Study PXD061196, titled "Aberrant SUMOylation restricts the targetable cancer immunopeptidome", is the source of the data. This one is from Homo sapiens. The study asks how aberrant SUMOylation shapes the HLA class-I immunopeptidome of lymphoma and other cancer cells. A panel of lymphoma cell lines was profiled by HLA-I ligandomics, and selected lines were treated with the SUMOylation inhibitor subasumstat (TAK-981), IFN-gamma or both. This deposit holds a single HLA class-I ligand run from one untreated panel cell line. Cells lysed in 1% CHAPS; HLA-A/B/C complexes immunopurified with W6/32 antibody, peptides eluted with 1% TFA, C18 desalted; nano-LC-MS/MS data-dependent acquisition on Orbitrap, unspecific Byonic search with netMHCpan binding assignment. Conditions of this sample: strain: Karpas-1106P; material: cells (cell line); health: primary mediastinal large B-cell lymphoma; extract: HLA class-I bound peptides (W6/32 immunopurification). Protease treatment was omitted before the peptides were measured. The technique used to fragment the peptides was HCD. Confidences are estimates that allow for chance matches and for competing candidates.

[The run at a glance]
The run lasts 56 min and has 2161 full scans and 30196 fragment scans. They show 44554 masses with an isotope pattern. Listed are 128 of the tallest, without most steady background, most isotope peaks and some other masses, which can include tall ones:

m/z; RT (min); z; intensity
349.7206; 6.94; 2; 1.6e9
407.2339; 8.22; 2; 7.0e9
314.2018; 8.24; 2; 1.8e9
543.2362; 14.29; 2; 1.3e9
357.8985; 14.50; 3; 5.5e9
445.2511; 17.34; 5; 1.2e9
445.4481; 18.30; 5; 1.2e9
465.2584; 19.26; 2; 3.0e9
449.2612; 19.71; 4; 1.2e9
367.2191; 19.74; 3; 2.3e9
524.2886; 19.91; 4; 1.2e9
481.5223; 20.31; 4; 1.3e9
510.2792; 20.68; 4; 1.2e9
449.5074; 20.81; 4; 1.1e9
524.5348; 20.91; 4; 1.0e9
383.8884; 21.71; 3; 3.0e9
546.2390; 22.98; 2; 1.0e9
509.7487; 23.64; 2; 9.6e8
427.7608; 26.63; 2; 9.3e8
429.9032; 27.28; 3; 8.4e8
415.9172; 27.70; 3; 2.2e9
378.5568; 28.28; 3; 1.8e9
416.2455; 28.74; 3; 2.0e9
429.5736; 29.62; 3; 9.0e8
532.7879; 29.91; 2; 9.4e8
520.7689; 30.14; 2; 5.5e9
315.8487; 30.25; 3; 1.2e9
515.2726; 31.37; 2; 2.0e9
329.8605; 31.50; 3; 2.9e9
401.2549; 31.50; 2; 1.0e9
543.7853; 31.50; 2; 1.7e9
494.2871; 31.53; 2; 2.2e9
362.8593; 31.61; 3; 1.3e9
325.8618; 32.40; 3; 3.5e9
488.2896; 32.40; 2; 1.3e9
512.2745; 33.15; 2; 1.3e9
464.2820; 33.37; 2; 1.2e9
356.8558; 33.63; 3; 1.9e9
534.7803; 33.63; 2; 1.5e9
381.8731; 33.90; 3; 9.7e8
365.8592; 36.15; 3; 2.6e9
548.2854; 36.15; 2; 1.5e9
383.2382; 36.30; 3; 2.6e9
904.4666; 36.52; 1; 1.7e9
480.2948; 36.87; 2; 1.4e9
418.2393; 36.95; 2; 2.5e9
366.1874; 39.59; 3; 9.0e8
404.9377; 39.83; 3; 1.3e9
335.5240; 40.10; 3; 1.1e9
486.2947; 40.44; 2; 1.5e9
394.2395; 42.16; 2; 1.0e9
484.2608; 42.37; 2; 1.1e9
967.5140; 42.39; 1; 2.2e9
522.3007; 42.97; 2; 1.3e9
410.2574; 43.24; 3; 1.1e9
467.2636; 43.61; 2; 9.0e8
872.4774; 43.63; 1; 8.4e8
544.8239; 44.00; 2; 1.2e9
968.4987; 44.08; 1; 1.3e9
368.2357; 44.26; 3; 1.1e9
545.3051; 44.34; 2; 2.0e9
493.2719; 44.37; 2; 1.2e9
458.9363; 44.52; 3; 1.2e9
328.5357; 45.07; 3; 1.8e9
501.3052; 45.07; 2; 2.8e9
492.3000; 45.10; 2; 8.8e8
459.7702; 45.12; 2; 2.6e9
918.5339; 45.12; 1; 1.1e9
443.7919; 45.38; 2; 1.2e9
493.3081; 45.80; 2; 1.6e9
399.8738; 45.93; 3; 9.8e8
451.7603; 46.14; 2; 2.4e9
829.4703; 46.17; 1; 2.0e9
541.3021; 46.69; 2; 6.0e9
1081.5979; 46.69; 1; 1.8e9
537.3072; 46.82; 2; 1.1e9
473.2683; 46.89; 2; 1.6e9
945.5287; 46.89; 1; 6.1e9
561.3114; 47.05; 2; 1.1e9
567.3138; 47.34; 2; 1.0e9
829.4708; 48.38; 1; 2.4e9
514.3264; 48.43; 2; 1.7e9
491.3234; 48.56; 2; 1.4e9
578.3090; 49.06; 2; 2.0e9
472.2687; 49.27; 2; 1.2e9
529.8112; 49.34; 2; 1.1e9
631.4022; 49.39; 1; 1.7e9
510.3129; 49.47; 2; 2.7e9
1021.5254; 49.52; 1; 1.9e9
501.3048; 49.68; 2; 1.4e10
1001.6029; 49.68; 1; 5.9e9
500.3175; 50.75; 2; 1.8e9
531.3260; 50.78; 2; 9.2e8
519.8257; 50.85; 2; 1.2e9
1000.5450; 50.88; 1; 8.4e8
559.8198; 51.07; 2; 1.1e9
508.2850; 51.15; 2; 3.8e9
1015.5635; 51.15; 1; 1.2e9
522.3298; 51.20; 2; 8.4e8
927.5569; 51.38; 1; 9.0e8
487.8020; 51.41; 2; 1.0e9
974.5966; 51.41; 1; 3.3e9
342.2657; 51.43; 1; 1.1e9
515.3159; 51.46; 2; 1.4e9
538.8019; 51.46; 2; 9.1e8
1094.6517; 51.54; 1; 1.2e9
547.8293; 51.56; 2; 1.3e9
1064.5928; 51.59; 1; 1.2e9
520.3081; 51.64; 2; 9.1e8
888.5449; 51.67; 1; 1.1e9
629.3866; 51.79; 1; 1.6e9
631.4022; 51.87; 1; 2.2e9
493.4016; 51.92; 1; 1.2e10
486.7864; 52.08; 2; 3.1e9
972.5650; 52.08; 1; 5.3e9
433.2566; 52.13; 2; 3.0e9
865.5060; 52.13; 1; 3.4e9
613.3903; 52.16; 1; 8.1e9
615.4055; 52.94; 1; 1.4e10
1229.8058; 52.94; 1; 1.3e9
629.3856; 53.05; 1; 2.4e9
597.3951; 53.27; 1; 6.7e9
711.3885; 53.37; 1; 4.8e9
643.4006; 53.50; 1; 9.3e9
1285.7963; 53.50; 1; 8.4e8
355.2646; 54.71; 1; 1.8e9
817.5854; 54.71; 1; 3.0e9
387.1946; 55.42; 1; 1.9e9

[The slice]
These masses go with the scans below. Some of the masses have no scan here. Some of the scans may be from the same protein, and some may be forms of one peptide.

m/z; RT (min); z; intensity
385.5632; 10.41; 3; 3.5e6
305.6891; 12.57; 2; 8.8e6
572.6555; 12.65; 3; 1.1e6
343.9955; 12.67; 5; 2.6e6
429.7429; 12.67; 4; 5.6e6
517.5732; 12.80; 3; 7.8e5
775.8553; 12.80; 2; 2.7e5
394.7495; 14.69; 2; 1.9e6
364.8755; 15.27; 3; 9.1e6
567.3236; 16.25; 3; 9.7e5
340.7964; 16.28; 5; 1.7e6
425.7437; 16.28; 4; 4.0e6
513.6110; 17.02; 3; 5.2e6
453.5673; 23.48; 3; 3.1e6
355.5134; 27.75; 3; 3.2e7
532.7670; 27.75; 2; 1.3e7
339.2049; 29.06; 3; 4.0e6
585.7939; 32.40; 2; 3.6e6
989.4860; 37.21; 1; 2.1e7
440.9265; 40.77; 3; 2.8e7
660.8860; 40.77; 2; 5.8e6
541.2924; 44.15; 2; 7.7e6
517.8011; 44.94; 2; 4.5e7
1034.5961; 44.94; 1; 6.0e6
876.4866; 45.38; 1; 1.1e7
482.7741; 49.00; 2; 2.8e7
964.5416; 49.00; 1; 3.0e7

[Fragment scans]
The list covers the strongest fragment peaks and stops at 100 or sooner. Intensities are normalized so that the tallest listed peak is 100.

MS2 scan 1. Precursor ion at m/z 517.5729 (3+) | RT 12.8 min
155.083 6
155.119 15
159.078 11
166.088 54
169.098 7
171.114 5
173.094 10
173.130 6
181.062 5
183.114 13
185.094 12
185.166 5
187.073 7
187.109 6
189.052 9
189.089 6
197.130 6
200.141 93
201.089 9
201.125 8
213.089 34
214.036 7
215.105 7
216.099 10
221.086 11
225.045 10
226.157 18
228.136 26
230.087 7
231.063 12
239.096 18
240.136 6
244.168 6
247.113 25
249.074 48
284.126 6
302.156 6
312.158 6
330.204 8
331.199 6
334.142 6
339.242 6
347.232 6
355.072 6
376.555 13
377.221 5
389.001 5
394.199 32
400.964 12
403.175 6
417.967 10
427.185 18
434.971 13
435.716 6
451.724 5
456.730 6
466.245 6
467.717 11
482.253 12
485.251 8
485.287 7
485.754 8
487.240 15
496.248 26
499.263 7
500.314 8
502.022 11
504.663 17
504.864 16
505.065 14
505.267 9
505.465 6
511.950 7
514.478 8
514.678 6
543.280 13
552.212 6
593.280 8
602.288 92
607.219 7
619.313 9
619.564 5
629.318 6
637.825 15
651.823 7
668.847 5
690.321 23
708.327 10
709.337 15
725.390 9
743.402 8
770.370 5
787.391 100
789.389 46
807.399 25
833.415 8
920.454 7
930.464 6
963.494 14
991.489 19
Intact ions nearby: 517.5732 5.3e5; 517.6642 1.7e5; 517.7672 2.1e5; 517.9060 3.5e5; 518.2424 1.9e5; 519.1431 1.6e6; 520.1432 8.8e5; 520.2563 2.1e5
Putative peptide: SRTDKSSASAPDVDD (confidence 90%)
Assignments: [(249.074, "y2"), (833.415, "b8"), (920.454, "b9"), (991.489, "b10"), (496.248, "b10++"), (602.288, "b12++"), (651.823, "b13++"), (709.337, "b14++"), (231.063, "y2-H2O"), (451.724, "b9-H2O++"), (487.240, "b10-H2O++"), (593.280, "b12-H2O++"), (963.494, "a10")]

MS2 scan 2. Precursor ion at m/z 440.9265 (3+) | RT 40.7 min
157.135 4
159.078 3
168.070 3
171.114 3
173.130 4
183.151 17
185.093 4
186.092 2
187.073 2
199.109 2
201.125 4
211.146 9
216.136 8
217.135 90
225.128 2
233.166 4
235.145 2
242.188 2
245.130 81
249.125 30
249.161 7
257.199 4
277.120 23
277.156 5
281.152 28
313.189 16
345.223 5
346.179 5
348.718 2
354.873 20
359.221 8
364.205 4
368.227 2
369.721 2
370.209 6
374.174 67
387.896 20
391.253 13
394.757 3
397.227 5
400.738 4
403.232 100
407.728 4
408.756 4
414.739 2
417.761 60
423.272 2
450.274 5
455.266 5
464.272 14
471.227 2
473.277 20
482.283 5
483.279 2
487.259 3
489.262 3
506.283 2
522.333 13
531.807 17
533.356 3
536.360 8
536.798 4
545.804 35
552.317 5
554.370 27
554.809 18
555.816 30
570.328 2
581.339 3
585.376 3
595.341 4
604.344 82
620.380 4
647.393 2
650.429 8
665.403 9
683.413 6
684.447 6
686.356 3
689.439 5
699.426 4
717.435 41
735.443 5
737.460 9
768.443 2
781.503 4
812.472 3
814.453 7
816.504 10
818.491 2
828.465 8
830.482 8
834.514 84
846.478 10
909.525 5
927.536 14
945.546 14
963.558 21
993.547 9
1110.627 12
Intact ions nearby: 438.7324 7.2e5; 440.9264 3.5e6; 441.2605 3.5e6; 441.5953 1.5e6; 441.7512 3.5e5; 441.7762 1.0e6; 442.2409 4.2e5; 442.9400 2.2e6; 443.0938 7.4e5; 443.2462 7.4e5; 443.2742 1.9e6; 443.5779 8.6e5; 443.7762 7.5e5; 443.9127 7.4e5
Putative peptide: LPFEPSKKLYV (confidence 99%)
Assignments: [(281.152, "y2"), (522.333, "y4"), (650.429, "y5"), (737.460, "y6"), (834.514, "y7"), (417.761, "y7++"), (963.558, "y8"), (482.283, "y8++"), (1110.627, "y9"), (555.816, "y9++"), (604.344, "y10++"), (403.232, "y10+++"), (211.146, "b2"), (487.259, "b4"), (927.536, "b8"), (464.272, "b8++"), (816.504, "y7-H2O"), (408.756, "y7-H2O++"), (945.546, "y8-H2O"), (473.277, "y8-H2O++"), (595.341, "y10-H2O++"), (909.525, "b8-H2O"), (455.266, "b8-H2O++"), (183.151, "a2"), (313.189, "internal-PSK"), (374.174, "internal-PFE"), (471.227, "internal-PFEP"), (554.370, "internal-PSKKL"), (686.356, "internal-PFEPSK"), (717.435, "internal-PSKKLY")]

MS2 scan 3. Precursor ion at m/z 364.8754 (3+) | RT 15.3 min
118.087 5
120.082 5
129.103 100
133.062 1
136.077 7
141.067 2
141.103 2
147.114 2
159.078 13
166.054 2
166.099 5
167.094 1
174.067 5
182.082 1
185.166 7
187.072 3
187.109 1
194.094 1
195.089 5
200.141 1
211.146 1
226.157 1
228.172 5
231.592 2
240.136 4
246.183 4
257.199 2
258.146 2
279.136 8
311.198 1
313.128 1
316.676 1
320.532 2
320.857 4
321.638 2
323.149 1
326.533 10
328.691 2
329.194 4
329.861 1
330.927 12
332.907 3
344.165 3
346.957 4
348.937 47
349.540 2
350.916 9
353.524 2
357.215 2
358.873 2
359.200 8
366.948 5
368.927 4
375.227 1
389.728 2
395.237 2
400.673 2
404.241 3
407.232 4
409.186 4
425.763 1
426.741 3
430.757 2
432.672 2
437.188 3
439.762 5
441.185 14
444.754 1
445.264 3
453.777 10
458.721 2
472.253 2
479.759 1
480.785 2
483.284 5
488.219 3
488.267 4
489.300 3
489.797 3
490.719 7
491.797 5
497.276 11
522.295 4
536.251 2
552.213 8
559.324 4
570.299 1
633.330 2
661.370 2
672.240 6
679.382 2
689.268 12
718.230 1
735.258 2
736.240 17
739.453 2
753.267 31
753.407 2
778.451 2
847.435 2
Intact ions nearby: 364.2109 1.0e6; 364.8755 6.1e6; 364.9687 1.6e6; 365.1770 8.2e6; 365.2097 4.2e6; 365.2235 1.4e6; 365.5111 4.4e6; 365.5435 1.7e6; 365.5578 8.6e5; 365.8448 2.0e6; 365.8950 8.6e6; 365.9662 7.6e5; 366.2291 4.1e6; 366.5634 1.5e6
Putative peptide: DAKKQFEKV (confidence 90%)
Assignments: [(118.087, "y1"), (246.183, "y2"), (375.227, "y3"), (522.295, "y4"), (778.451, "y6"), (389.728, "y6++"), (453.777, "y7++"), (489.300, "y8++"), (326.533, "y8+++"), (187.072, "b2"), (847.435, "b7"), (488.267, "b8++"), (228.172, "y2-H2O"), (357.215, "y3-H2O"), (633.330, "y5-NH3"), (316.676, "y5-H2O++"), (445.264, "y7-NH3++"), (480.785, "y8-NH3++"), (479.759, "b8-NH3++"), (159.078, "a2"), (358.873, "p-H2O+++"), (359.200, "p-NH3+++"), (120.082, "imm(F)"), (489.797, "y8++ isotope")]

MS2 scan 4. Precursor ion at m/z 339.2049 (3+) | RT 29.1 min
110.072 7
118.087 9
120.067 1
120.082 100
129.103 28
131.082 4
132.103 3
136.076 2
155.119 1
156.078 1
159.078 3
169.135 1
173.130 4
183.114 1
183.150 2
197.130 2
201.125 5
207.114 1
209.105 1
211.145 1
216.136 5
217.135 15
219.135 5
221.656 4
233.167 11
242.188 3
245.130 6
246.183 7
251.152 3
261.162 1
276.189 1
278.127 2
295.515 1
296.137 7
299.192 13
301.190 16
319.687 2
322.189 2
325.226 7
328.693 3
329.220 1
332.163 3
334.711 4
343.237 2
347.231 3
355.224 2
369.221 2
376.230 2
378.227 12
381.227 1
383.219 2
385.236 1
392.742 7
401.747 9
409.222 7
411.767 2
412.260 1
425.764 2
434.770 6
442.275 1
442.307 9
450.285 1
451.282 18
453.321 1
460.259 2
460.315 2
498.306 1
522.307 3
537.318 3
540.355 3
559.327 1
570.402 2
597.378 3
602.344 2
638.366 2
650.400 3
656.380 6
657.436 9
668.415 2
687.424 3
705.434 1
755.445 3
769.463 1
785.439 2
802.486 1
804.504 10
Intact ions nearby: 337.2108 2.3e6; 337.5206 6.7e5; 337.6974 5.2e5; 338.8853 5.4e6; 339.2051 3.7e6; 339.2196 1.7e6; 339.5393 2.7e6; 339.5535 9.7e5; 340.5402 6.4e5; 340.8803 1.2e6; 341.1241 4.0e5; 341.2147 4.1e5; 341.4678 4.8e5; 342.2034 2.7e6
Putative peptide: FLSAHLKTV (confidence 99%)
Assignments: [(118.087, "y1"), (219.135, "y2"), (347.231, "y3"), (460.315, "y4"), (597.378, "y5"), (299.192, "y5++"), (668.415, "y6"), (334.711, "y6++"), (755.445, "y7"), (378.227, "y7++"), (434.770, "y8++"), (261.162, "b2"), (201.125, "y2-H2O"), (329.220, "y3-H2O"), (442.307, "y4-H2O"), (221.656, "y4-H2O++"), (650.400, "y6-H2O"), (369.221, "y7-H2O++"), (425.764, "y8-H2O++"), (233.167, "a2"), (131.082, "internal-SA-CO"), (159.078, "internal-SA"), (209.105, "internal-AH"), (242.188, "internal-LK"), (251.152, "internal-HL"), (278.127, "internal-SAH-H2O"), (296.137, "internal-SAH"), (322.189, "internal-AHL"), (325.226, "internal-LKT-H2O"), (343.237, "internal-LKT"), (409.222, "internal-LSAH"), (450.285, "internal-AHLK"), (110.072, "imm(H)"), (120.082, "imm(F)")]

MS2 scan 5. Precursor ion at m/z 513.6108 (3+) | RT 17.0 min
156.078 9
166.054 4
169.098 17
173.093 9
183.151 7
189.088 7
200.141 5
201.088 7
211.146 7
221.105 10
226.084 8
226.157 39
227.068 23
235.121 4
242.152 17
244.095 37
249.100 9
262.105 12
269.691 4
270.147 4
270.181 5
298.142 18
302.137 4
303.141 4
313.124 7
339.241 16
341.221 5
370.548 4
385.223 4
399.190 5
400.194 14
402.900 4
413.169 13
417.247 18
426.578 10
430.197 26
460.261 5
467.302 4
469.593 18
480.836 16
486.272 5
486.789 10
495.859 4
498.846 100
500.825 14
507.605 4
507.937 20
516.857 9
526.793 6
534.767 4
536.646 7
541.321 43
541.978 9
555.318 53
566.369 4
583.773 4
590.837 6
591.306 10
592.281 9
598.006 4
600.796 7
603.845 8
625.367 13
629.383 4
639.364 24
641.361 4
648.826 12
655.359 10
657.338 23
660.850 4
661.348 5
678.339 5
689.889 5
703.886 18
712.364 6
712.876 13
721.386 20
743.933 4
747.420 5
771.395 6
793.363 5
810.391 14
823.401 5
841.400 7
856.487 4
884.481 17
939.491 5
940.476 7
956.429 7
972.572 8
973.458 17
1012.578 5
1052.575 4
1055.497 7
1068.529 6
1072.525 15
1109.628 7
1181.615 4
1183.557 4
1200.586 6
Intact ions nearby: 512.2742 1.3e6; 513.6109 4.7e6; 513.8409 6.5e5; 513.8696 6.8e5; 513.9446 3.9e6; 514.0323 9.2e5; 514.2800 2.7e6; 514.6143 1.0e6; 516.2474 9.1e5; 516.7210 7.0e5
Putative peptide: not identified

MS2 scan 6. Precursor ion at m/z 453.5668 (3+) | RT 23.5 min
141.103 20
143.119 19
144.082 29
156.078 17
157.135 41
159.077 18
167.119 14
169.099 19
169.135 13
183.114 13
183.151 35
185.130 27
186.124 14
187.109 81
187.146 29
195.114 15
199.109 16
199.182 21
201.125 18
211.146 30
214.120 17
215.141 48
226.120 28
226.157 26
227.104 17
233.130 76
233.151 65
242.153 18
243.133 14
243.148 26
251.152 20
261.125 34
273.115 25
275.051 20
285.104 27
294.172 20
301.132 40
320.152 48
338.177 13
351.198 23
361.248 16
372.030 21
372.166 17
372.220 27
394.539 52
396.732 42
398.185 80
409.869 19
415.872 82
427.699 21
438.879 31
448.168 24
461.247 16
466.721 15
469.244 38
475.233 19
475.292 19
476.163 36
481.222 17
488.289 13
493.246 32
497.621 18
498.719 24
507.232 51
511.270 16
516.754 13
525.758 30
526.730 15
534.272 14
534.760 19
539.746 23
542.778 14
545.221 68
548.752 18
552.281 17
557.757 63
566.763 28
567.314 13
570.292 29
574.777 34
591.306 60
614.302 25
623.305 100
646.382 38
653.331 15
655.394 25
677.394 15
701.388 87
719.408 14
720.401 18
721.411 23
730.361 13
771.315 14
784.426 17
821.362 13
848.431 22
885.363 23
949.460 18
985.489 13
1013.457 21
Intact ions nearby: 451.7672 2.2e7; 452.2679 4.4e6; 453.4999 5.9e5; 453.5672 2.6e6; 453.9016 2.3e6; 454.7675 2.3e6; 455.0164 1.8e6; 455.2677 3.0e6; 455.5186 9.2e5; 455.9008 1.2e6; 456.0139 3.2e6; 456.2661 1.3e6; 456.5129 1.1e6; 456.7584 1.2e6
Putative peptide: LPYHM[Oxidation]PENKTI (confidence 99%)
Assignments: [(233.151, "y2"), (361.248, "y3"), (475.292, "y4"), (701.388, "y6"), (351.198, "y6++"), (848.431, "y7"), (985.489, "y8"), (493.246, "y8++"), (574.777, "y9++"), (623.305, "y10++"), (415.872, "y10+++"), (211.146, "b2"), (511.270, "b4"), (614.302, "b10++"), (215.141, "y2-H2O"), (784.426, "y7-CH4SO"), (461.247, "y8-CH4SO++"), (542.778, "y9-CH4SO++"), (591.306, "y10-CH4SO++"), (183.151, "a2"), (398.185, "internal-PYH"), (448.168, "internal-YHM[Oxidation]"), (469.244, "internal-PENK"), (545.221, "internal-PYHM[Oxidation]"), (570.292, "internal-PENKT"), (771.315, "internal-PYHM[Oxidation]PE")]

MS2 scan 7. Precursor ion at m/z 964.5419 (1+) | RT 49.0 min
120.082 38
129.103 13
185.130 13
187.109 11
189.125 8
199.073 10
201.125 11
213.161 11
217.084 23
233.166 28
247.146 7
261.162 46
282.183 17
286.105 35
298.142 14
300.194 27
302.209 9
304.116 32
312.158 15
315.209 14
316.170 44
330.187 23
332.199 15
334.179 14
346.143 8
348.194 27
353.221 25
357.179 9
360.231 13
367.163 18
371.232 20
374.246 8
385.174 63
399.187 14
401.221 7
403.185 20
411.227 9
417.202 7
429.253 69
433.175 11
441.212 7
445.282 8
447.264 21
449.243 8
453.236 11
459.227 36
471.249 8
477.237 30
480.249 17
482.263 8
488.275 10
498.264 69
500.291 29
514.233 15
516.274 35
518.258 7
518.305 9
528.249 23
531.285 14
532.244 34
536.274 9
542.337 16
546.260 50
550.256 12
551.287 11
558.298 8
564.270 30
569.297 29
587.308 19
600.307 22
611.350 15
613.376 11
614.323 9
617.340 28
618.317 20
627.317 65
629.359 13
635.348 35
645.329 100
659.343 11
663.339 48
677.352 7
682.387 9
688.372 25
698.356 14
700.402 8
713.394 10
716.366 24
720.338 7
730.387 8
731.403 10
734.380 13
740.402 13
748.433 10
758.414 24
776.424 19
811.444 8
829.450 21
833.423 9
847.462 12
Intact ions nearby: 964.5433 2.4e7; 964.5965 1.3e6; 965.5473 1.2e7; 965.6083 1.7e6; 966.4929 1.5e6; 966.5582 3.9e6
Putative peptide: FLSESVLAV (confidence 99%)
Assignments: [(189.125, "y2"), (302.209, "y3"), (261.162, "b2"), (348.194, "b3"), (477.237, "b4"), (564.270, "b5"), (663.339, "b6"), (776.424, "b7"), (847.462, "b8"), (459.227, "b4-H2O"), (546.260, "b5-H2O"), (645.329, "b6-H2O"), (758.414, "b7-H2O"), (829.450, "b8-H2O"), (233.166, "a2"), (449.243, "a4"), (536.274, "a5"), (635.348, "a6"), (748.433, "a7"), (282.183, "internal-SVL-H2O"), (286.105, "internal-SES-H2O"), (300.194, "internal-SVL"), (304.116, "internal-SES"), (371.232, "internal-SVLA"), (403.185, "internal-SESV"), (417.202, "internal-LSES"), (120.082, "imm(F)")]

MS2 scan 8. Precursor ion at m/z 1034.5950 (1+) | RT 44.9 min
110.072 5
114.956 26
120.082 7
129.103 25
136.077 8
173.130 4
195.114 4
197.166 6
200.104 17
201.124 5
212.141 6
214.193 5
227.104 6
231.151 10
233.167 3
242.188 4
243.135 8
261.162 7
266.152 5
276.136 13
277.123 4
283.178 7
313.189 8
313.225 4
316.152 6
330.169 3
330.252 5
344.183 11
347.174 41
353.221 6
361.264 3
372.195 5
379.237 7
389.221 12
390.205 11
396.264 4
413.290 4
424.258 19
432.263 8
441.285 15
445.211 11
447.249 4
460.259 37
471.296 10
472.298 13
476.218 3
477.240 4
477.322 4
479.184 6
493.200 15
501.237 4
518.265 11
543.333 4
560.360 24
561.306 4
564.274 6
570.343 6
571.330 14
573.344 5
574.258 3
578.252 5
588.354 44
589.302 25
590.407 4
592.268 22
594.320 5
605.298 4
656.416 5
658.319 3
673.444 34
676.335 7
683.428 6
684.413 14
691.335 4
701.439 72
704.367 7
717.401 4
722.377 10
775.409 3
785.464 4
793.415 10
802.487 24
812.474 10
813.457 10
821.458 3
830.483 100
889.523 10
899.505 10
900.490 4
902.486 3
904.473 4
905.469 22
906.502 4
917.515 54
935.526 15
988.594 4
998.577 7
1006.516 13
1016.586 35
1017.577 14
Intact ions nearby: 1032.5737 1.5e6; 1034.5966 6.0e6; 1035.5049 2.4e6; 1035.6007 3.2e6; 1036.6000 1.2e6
Putative peptide: KIAQFLESV (confidence 99%)
Assignments: [(447.249, "y4"), (594.320, "y5"), (722.377, "y6"), (793.415, "y7"), (906.502, "y8"), (242.188, "b2"), (313.225, "b3"), (441.285, "b4"), (588.354, "b5"), (701.439, "b6"), (830.483, "b7"), (917.515, "b8"), (316.152, "y3-H2O"), (704.367, "y6-H2O"), (775.409, "y7-H2O"), (424.258, "b4-NH3"), (570.343, "b5-H2O"), (571.330, "b5-NH3"), (683.428, "b6-H2O"), (684.413, "b6-NH3"), (812.474, "b7-H2O"), (813.457, "b7-NH3"), (899.505, "b8-H2O"), (900.490, "b8-NH3"), (214.193, "a2"), (413.290, "a4"), (560.360, "a5"), (673.444, "a6"), (802.487, "a7"), (889.523, "a8"), (1016.586, "p-H2O"), (1017.577, "p-NH3"), (200.104, "internal-AQ"), (233.167, "internal-FL-CO"), (243.135, "internal-LE"), (261.162, "internal-FL"), (276.136, "internal-QF"), (313.189, "internal-IAQ"), (330.169, "internal-LES"), (347.174, "internal-AQF"), (372.195, "internal-FLE-H2O"), (389.221, "internal-QFL"), (390.205, "internal-FLE"), (460.259, "internal-IAQF"), (477.240, "internal-FLES"), (518.265, "internal-QFLE"), (120.082, "imm(F)")]

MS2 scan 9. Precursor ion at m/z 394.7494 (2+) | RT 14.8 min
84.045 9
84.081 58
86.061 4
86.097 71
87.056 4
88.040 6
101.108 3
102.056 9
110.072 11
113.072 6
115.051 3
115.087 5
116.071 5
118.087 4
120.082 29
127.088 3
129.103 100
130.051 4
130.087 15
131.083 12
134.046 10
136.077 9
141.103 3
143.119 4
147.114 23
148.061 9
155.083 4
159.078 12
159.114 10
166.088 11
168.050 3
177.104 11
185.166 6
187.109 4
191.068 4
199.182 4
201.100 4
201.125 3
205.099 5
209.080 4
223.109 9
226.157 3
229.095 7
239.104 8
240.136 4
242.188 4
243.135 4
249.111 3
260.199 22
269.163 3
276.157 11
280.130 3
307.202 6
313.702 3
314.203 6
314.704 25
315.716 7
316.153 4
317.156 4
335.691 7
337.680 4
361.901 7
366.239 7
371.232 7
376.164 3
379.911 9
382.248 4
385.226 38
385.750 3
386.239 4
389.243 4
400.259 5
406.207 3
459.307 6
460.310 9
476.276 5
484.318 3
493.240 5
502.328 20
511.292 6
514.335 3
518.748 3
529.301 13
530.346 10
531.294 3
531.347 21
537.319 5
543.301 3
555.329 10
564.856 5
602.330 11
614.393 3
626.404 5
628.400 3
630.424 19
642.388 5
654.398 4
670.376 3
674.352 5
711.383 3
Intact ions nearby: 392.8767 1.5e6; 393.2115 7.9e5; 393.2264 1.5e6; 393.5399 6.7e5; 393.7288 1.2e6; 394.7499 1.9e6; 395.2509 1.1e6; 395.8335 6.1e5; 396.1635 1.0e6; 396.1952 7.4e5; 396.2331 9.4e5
Putative peptide: unknown

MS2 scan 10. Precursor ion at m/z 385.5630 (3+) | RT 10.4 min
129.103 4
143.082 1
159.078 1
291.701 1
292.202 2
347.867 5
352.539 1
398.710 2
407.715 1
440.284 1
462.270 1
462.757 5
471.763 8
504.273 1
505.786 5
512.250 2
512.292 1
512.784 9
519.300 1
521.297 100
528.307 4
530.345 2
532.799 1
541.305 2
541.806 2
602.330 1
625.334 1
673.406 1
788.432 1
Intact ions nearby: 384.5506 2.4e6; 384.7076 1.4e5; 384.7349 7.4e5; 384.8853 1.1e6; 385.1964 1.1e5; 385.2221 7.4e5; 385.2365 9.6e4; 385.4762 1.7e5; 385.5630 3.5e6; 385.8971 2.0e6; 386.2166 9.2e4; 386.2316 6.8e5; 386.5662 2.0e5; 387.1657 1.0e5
Putative peptide: IPREEQRKV (confidence 98%)
Assignments: [(530.345, "y4"), (788.432, "y6"), (521.297, "y8++"), (347.867, "y8+++"), (625.334, "b5"), (519.300, "b8++"), (512.292, "y8-H2O++"), (512.784, "y8-NH3++"), (512.250, "internal-PREE")]

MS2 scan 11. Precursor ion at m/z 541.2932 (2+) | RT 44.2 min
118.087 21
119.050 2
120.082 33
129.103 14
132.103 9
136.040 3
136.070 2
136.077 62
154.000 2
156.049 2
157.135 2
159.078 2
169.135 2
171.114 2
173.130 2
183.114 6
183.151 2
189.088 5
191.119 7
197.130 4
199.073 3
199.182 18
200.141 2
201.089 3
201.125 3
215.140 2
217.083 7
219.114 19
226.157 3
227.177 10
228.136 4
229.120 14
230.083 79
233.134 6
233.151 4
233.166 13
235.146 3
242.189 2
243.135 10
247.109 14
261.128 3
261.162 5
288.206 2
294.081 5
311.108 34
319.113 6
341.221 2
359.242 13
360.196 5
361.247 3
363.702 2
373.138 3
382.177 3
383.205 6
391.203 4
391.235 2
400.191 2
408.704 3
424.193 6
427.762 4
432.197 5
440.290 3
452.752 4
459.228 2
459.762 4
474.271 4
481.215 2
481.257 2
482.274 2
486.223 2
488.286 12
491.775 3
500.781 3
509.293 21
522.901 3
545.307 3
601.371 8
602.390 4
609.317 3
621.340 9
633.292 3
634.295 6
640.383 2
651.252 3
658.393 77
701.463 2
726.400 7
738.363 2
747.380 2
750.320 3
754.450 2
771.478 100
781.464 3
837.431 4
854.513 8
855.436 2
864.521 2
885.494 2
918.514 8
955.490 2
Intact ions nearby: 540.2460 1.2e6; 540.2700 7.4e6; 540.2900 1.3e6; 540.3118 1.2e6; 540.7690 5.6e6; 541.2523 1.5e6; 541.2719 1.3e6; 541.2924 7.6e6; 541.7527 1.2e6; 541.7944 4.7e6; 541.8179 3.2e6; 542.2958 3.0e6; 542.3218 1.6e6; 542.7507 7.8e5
Putative peptide: YM[Oxidation]LGLEARL (confidence 99%)
Assignments: [(132.103, "y1"), (288.206, "y2"), (359.242, "y3"), (488.286, "y4"), (601.371, "y5"), (658.393, "y6"), (771.478, "y7"), (918.514, "y8"), (459.762, "y8++"), (311.108, "b2"), (424.193, "b3"), (481.215, "b4"), (640.383, "y6-H2O"), (754.450, "y7-NH3"), (854.513, "y8-CH4SO"), (427.762, "y8-CH4SO++"), (247.109, "b2-CH4SO"), (360.196, "b3-CH4SO"), (509.293, "p-CH4SO++"), (171.114, "internal-LG"), (201.089, "internal-EA"), (215.140, "internal-LE-CO"), (233.134, "internal-M[Oxidation]L-CO"), (243.135, "internal-LE"), (261.128, "internal-M[Oxidation]L"), (136.077, "imm(Y)")]

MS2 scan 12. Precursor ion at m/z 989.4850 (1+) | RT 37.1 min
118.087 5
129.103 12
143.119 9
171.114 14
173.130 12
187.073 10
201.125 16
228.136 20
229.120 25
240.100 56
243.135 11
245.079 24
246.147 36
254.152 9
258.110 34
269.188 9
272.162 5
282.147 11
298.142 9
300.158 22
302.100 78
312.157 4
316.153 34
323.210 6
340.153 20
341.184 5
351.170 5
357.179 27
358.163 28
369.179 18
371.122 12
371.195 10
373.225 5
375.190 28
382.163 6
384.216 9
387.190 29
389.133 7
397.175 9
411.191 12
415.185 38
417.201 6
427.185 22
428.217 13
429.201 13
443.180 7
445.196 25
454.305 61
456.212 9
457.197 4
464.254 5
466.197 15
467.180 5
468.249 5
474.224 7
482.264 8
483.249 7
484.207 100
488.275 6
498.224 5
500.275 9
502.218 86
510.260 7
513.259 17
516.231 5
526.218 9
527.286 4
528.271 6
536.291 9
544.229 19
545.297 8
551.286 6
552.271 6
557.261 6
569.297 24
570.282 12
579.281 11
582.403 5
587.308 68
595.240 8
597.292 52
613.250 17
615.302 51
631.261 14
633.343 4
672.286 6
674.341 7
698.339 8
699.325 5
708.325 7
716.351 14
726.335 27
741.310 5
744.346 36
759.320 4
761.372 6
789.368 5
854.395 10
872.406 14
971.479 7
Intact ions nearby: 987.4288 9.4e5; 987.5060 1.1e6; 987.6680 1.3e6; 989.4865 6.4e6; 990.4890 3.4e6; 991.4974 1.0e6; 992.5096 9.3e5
Putative peptide: SLDEGIEQV (confidence 99%)
Assignments: [(118.087, "y1"), (246.147, "y2"), (375.190, "y3"), (488.275, "y4"), (545.297, "y5"), (674.341, "y6"), (789.368, "y7"), (201.125, "b2"), (316.153, "b3"), (445.196, "b4"), (502.218, "b5"), (615.302, "b6"), (744.346, "b7"), (872.406, "b8"), (228.136, "y2-H2O"), (357.179, "y3-H2O"), (527.286, "y5-H2O"), (528.271, "y5-NH3"), (427.185, "b4-H2O"), (484.207, "b5-H2O"), (597.292, "b6-H2O"), (726.335, "b7-H2O"), (854.395, "b8-H2O"), (173.130, "a2"), (417.201, "a4"), (474.224, "a5"), (587.308, "a6"), (716.351, "a7"), (971.479, "p-H2O"), (282.147, "internal-EGI-H2O"), (300.158, "internal-EGI"), (302.100, "internal-DEG"), (340.153, "internal-LDE-H2O"), (358.163, "internal-LDE"), (371.195, "internal-IEQ"), (415.185, "internal-LDEG"), (428.217, "internal-GIEQ"), (429.201, "internal-EGIE")]

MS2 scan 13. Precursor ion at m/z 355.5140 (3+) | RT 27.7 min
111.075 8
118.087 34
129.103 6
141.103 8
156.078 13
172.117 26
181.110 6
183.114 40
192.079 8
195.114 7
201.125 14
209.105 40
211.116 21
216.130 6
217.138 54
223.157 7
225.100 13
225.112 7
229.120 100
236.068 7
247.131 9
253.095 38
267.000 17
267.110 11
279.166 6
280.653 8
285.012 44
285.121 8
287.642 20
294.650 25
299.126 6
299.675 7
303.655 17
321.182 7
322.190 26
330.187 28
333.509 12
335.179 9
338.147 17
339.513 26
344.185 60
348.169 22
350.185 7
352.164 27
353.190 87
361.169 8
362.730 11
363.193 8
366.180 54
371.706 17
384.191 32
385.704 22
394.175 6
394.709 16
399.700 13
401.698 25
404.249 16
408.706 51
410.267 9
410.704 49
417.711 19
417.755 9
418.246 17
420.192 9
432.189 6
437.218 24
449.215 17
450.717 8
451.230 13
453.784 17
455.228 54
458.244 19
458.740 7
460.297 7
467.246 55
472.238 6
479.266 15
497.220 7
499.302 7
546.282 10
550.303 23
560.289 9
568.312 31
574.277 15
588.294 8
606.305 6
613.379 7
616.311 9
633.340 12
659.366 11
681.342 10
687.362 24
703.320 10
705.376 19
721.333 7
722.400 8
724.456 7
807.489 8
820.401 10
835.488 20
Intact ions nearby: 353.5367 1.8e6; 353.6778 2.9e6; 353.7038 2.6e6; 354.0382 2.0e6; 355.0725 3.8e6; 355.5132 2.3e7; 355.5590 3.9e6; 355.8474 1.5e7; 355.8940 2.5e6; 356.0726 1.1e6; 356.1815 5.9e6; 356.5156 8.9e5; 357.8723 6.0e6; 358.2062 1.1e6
Putative peptide: MLDHIAHEV (confidence 99%)
Assignments: [(118.087, "y1"), (247.131, "y2"), (384.191, "y3"), (455.228, "y4"), (568.312, "y5"), (705.376, "y6"), (353.190, "y6++"), (820.401, "y7"), (410.704, "y7++"), (467.246, "y8++"), (497.220, "b4"), (681.342, "b6"), (229.120, "y2-H2O"), (366.180, "y3-H2O"), (437.218, "y4-H2O"), (550.303, "y5-H2O"), (687.362, "y6-H2O"), (344.185, "y6-H2O++"), (401.698, "y7-H2O++"), (458.244, "y8-H2O++"), (217.138, "a2"), (181.110, "internal-AH-CO"), (209.105, "internal-AH"), (225.100, "internal-DH-CO"), (253.095, "internal-DH"), (267.110, "internal-HE"), (322.190, "internal-HIA"), (338.147, "internal-AHE"), (451.230, "internal-IAHE"), (479.266, "internal-LDHI")]

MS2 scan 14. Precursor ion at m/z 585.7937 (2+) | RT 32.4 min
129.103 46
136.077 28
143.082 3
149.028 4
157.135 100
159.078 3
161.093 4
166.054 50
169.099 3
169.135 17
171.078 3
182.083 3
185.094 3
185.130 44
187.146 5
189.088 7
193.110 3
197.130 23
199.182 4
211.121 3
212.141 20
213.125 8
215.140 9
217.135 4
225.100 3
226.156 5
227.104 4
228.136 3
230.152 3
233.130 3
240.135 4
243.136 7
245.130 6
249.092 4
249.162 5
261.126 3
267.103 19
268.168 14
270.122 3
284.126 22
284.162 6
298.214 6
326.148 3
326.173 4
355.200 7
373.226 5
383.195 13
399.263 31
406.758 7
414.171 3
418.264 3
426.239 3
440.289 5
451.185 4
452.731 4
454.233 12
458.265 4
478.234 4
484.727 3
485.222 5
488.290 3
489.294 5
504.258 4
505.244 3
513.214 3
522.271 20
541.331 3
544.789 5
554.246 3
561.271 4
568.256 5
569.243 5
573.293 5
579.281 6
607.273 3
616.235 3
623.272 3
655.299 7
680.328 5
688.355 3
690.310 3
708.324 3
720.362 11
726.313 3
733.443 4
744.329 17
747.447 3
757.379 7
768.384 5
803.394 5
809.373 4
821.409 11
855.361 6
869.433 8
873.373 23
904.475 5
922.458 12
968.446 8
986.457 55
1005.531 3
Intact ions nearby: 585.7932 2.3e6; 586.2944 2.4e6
Putative peptide: AILEKSDFTM[Oxidation] (confidence 99%)
Assignments: [(166.054, "y1"), (267.103, "y2"), (414.171, "y3"), (616.235, "y5"), (744.329, "y6"), (873.373, "y7"), (986.457, "y8"), (185.130, "b2"), (298.214, "b3"), (1005.531, "b9"), (249.092, "y2-H2O"), (680.328, "y6-CH4SO"), (726.313, "y6-H2O"), (809.373, "y7-CH4SO"), (855.361, "y7-H2O"), (922.458, "y8-CH4SO"), (968.446, "y8-H2O"), (484.727, "y8-H2O++"), (485.222, "y8-NH3++"), (157.135, "a2"), (451.185, "internal-SDFT"), (458.265, "internal-LEKS"), (478.234, "internal-KSDF")]

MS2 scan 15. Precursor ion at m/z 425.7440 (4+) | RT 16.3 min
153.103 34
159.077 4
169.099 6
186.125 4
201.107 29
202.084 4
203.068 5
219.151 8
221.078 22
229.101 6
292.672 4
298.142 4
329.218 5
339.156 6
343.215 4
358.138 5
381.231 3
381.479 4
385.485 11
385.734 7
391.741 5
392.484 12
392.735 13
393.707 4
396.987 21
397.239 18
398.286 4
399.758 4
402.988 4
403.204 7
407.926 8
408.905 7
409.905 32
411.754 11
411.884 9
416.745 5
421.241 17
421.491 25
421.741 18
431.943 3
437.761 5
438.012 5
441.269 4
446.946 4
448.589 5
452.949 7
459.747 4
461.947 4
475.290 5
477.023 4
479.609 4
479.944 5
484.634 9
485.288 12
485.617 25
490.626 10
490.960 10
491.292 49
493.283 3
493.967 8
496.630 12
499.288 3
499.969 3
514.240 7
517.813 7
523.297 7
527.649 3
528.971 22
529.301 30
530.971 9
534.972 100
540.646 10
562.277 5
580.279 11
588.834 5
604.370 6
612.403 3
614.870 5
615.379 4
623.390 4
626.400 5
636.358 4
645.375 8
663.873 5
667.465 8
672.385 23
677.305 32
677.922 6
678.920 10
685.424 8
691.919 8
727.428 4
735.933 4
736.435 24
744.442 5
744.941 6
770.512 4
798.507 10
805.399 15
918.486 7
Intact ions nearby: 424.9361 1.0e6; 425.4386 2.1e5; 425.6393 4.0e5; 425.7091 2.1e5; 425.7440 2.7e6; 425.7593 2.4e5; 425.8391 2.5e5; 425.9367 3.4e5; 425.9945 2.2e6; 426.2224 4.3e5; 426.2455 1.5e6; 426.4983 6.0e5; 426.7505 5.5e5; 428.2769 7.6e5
Putative peptide: PMKARVVLKYRHSD (confidence 99%)
Assignments: [(221.078, "y2"), (358.138, "y3"), (514.240, "y4"), (677.305, "y5"), (339.156, "y5++"), (805.399, "y6"), (403.204, "y6++"), (918.486, "y7"), (459.747, "y7++"), (672.385, "y11++"), (448.589, "y11+++"), (736.435, "y12++"), (491.292, "y12+++"), (534.972, "y13+++"), (229.101, "b2"), (292.672, "b5++"), (391.741, "b7++"), (493.967, "b12+++"), (203.068, "y2-H2O"), (663.873, "y11-NH3++"), (727.428, "y12-H2O++"), (201.107, "a2"), (421.241, "p-H2O++++"), (421.491, "p-NH3++++"), (421.741, "p-NH3++++ isotope")]

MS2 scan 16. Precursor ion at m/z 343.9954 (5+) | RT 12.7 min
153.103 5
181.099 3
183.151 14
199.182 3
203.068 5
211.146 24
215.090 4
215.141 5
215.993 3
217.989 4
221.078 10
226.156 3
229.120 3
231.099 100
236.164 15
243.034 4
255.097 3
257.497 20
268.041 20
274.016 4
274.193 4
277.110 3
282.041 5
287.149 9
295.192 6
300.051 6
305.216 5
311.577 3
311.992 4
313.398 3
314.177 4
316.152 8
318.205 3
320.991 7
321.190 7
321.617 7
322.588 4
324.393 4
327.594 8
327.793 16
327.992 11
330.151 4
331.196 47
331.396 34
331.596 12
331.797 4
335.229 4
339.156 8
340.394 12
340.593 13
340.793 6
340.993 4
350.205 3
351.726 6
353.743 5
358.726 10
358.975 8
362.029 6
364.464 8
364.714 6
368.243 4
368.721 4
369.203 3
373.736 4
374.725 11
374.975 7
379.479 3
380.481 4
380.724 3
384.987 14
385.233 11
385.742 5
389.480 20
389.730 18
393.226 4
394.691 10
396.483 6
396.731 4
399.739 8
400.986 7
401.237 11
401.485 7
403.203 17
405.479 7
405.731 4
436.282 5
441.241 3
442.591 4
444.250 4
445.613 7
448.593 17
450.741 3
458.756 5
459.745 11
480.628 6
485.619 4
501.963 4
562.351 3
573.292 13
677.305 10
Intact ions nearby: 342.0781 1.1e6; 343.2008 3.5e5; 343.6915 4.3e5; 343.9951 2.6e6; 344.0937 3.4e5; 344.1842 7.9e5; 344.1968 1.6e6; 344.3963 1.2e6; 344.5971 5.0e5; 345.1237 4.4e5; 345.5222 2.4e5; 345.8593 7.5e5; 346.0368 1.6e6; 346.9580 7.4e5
Against scan 15, the neutral mass is about 15.99 Da heavier. Recurring here: that scan's y2, y5, y5++, y6++, y7++ and y11+++. Moved by the same mass, divided by the ion's charge: that scan's b7++ to 399.739.
Putative peptide: PM[Oxidation]KARVVLKYRHSD (confidence 90%)
Assignments: [(221.078, "y2"), (677.305, "y5"), (339.156, "y5++"), (403.203, "y6++"), (459.745, "y7++"), (448.593, "y11+++"), (350.205, "b6++"), (399.739, "b7++"), (203.068, "y2-H2O"), (330.151, "y5-H2O++"), (394.691, "y6-NH3++"), (450.741, "y7-H2O++"), (181.099, "b2-CH4SO"), (331.196, "p-CH4SO^5"), (340.394, "p-H2O^5"), (340.593, "p-NH3^5"), (331.396, "p-CH4SO^5 isotope"), (331.596, "p-CH4SO^5 2nd isotope"), (331.797, "p-CH4SO^5 3rd isotope"), (340.793, "p-NH3^5 isotope"), (340.993, "p-NH3^5 2nd isotope")]

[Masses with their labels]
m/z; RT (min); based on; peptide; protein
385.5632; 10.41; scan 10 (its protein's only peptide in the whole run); IPREEQRKV; DHX9 (rests on one peptide)
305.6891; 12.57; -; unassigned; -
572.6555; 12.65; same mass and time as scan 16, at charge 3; PM[Oxidation]KARVVLKYRHSD; SRP9
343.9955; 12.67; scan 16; PM[Oxidation]KARVVLKYRHSD; SRP9
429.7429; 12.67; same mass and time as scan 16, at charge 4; PM[Oxidation]KARVVLKYRHSD; SRP9
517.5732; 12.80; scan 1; SRTDKSSASAPDVDD; SERBP1
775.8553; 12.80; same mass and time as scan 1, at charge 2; SRTDKSSASAPDVDD; SERBP1
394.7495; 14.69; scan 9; unassigned; -
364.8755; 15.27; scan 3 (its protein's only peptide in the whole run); DAKKQFEKV; ACAP2 (rests on one peptide)
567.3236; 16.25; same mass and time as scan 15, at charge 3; PMKARVVLKYRHSD; SRP9
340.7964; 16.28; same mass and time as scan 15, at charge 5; PMKARVVLKYRHSD; SRP9
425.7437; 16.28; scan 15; PMKARVVLKYRHSD; SRP9
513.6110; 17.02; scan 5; unassigned; -
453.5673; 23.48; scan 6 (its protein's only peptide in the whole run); LPYHM[Oxidation]PENKTI; CLSPN (rests on one peptide)
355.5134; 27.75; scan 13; MLDHIAHEV; ZFHX3
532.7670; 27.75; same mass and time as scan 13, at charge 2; MLDHIAHEV; ZFHX3
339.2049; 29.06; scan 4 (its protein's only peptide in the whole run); FLSAHLKTV; ARHGAP21 (rests on one peptide)
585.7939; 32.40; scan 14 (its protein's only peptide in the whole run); AILEKSDFTM[Oxidation]; FANCL (rests on one peptide)
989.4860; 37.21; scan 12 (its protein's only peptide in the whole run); SLDEGIEQV; MITD1 (rests on one peptide)
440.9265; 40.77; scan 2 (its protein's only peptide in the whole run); LPFEPSKKLYV; ECT2 (rests on one peptide)
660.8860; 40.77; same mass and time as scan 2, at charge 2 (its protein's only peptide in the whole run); LPFEPSKKLYV; ECT2 (rests on one peptide)
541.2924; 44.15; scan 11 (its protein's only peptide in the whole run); YM[Oxidation]LGLEARL; ATF6 (rests on one peptide)
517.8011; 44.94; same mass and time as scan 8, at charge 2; KIAQFLESV; MDN1
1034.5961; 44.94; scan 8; KIAQFLESV; MDN1
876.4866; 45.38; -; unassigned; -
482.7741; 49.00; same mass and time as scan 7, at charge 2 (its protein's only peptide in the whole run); FLSESVLAV; PAK1IP1 (rests on one peptide)
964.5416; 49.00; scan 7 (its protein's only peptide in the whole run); FLSESVLAV; PAK1IP1 (rests on one peptide)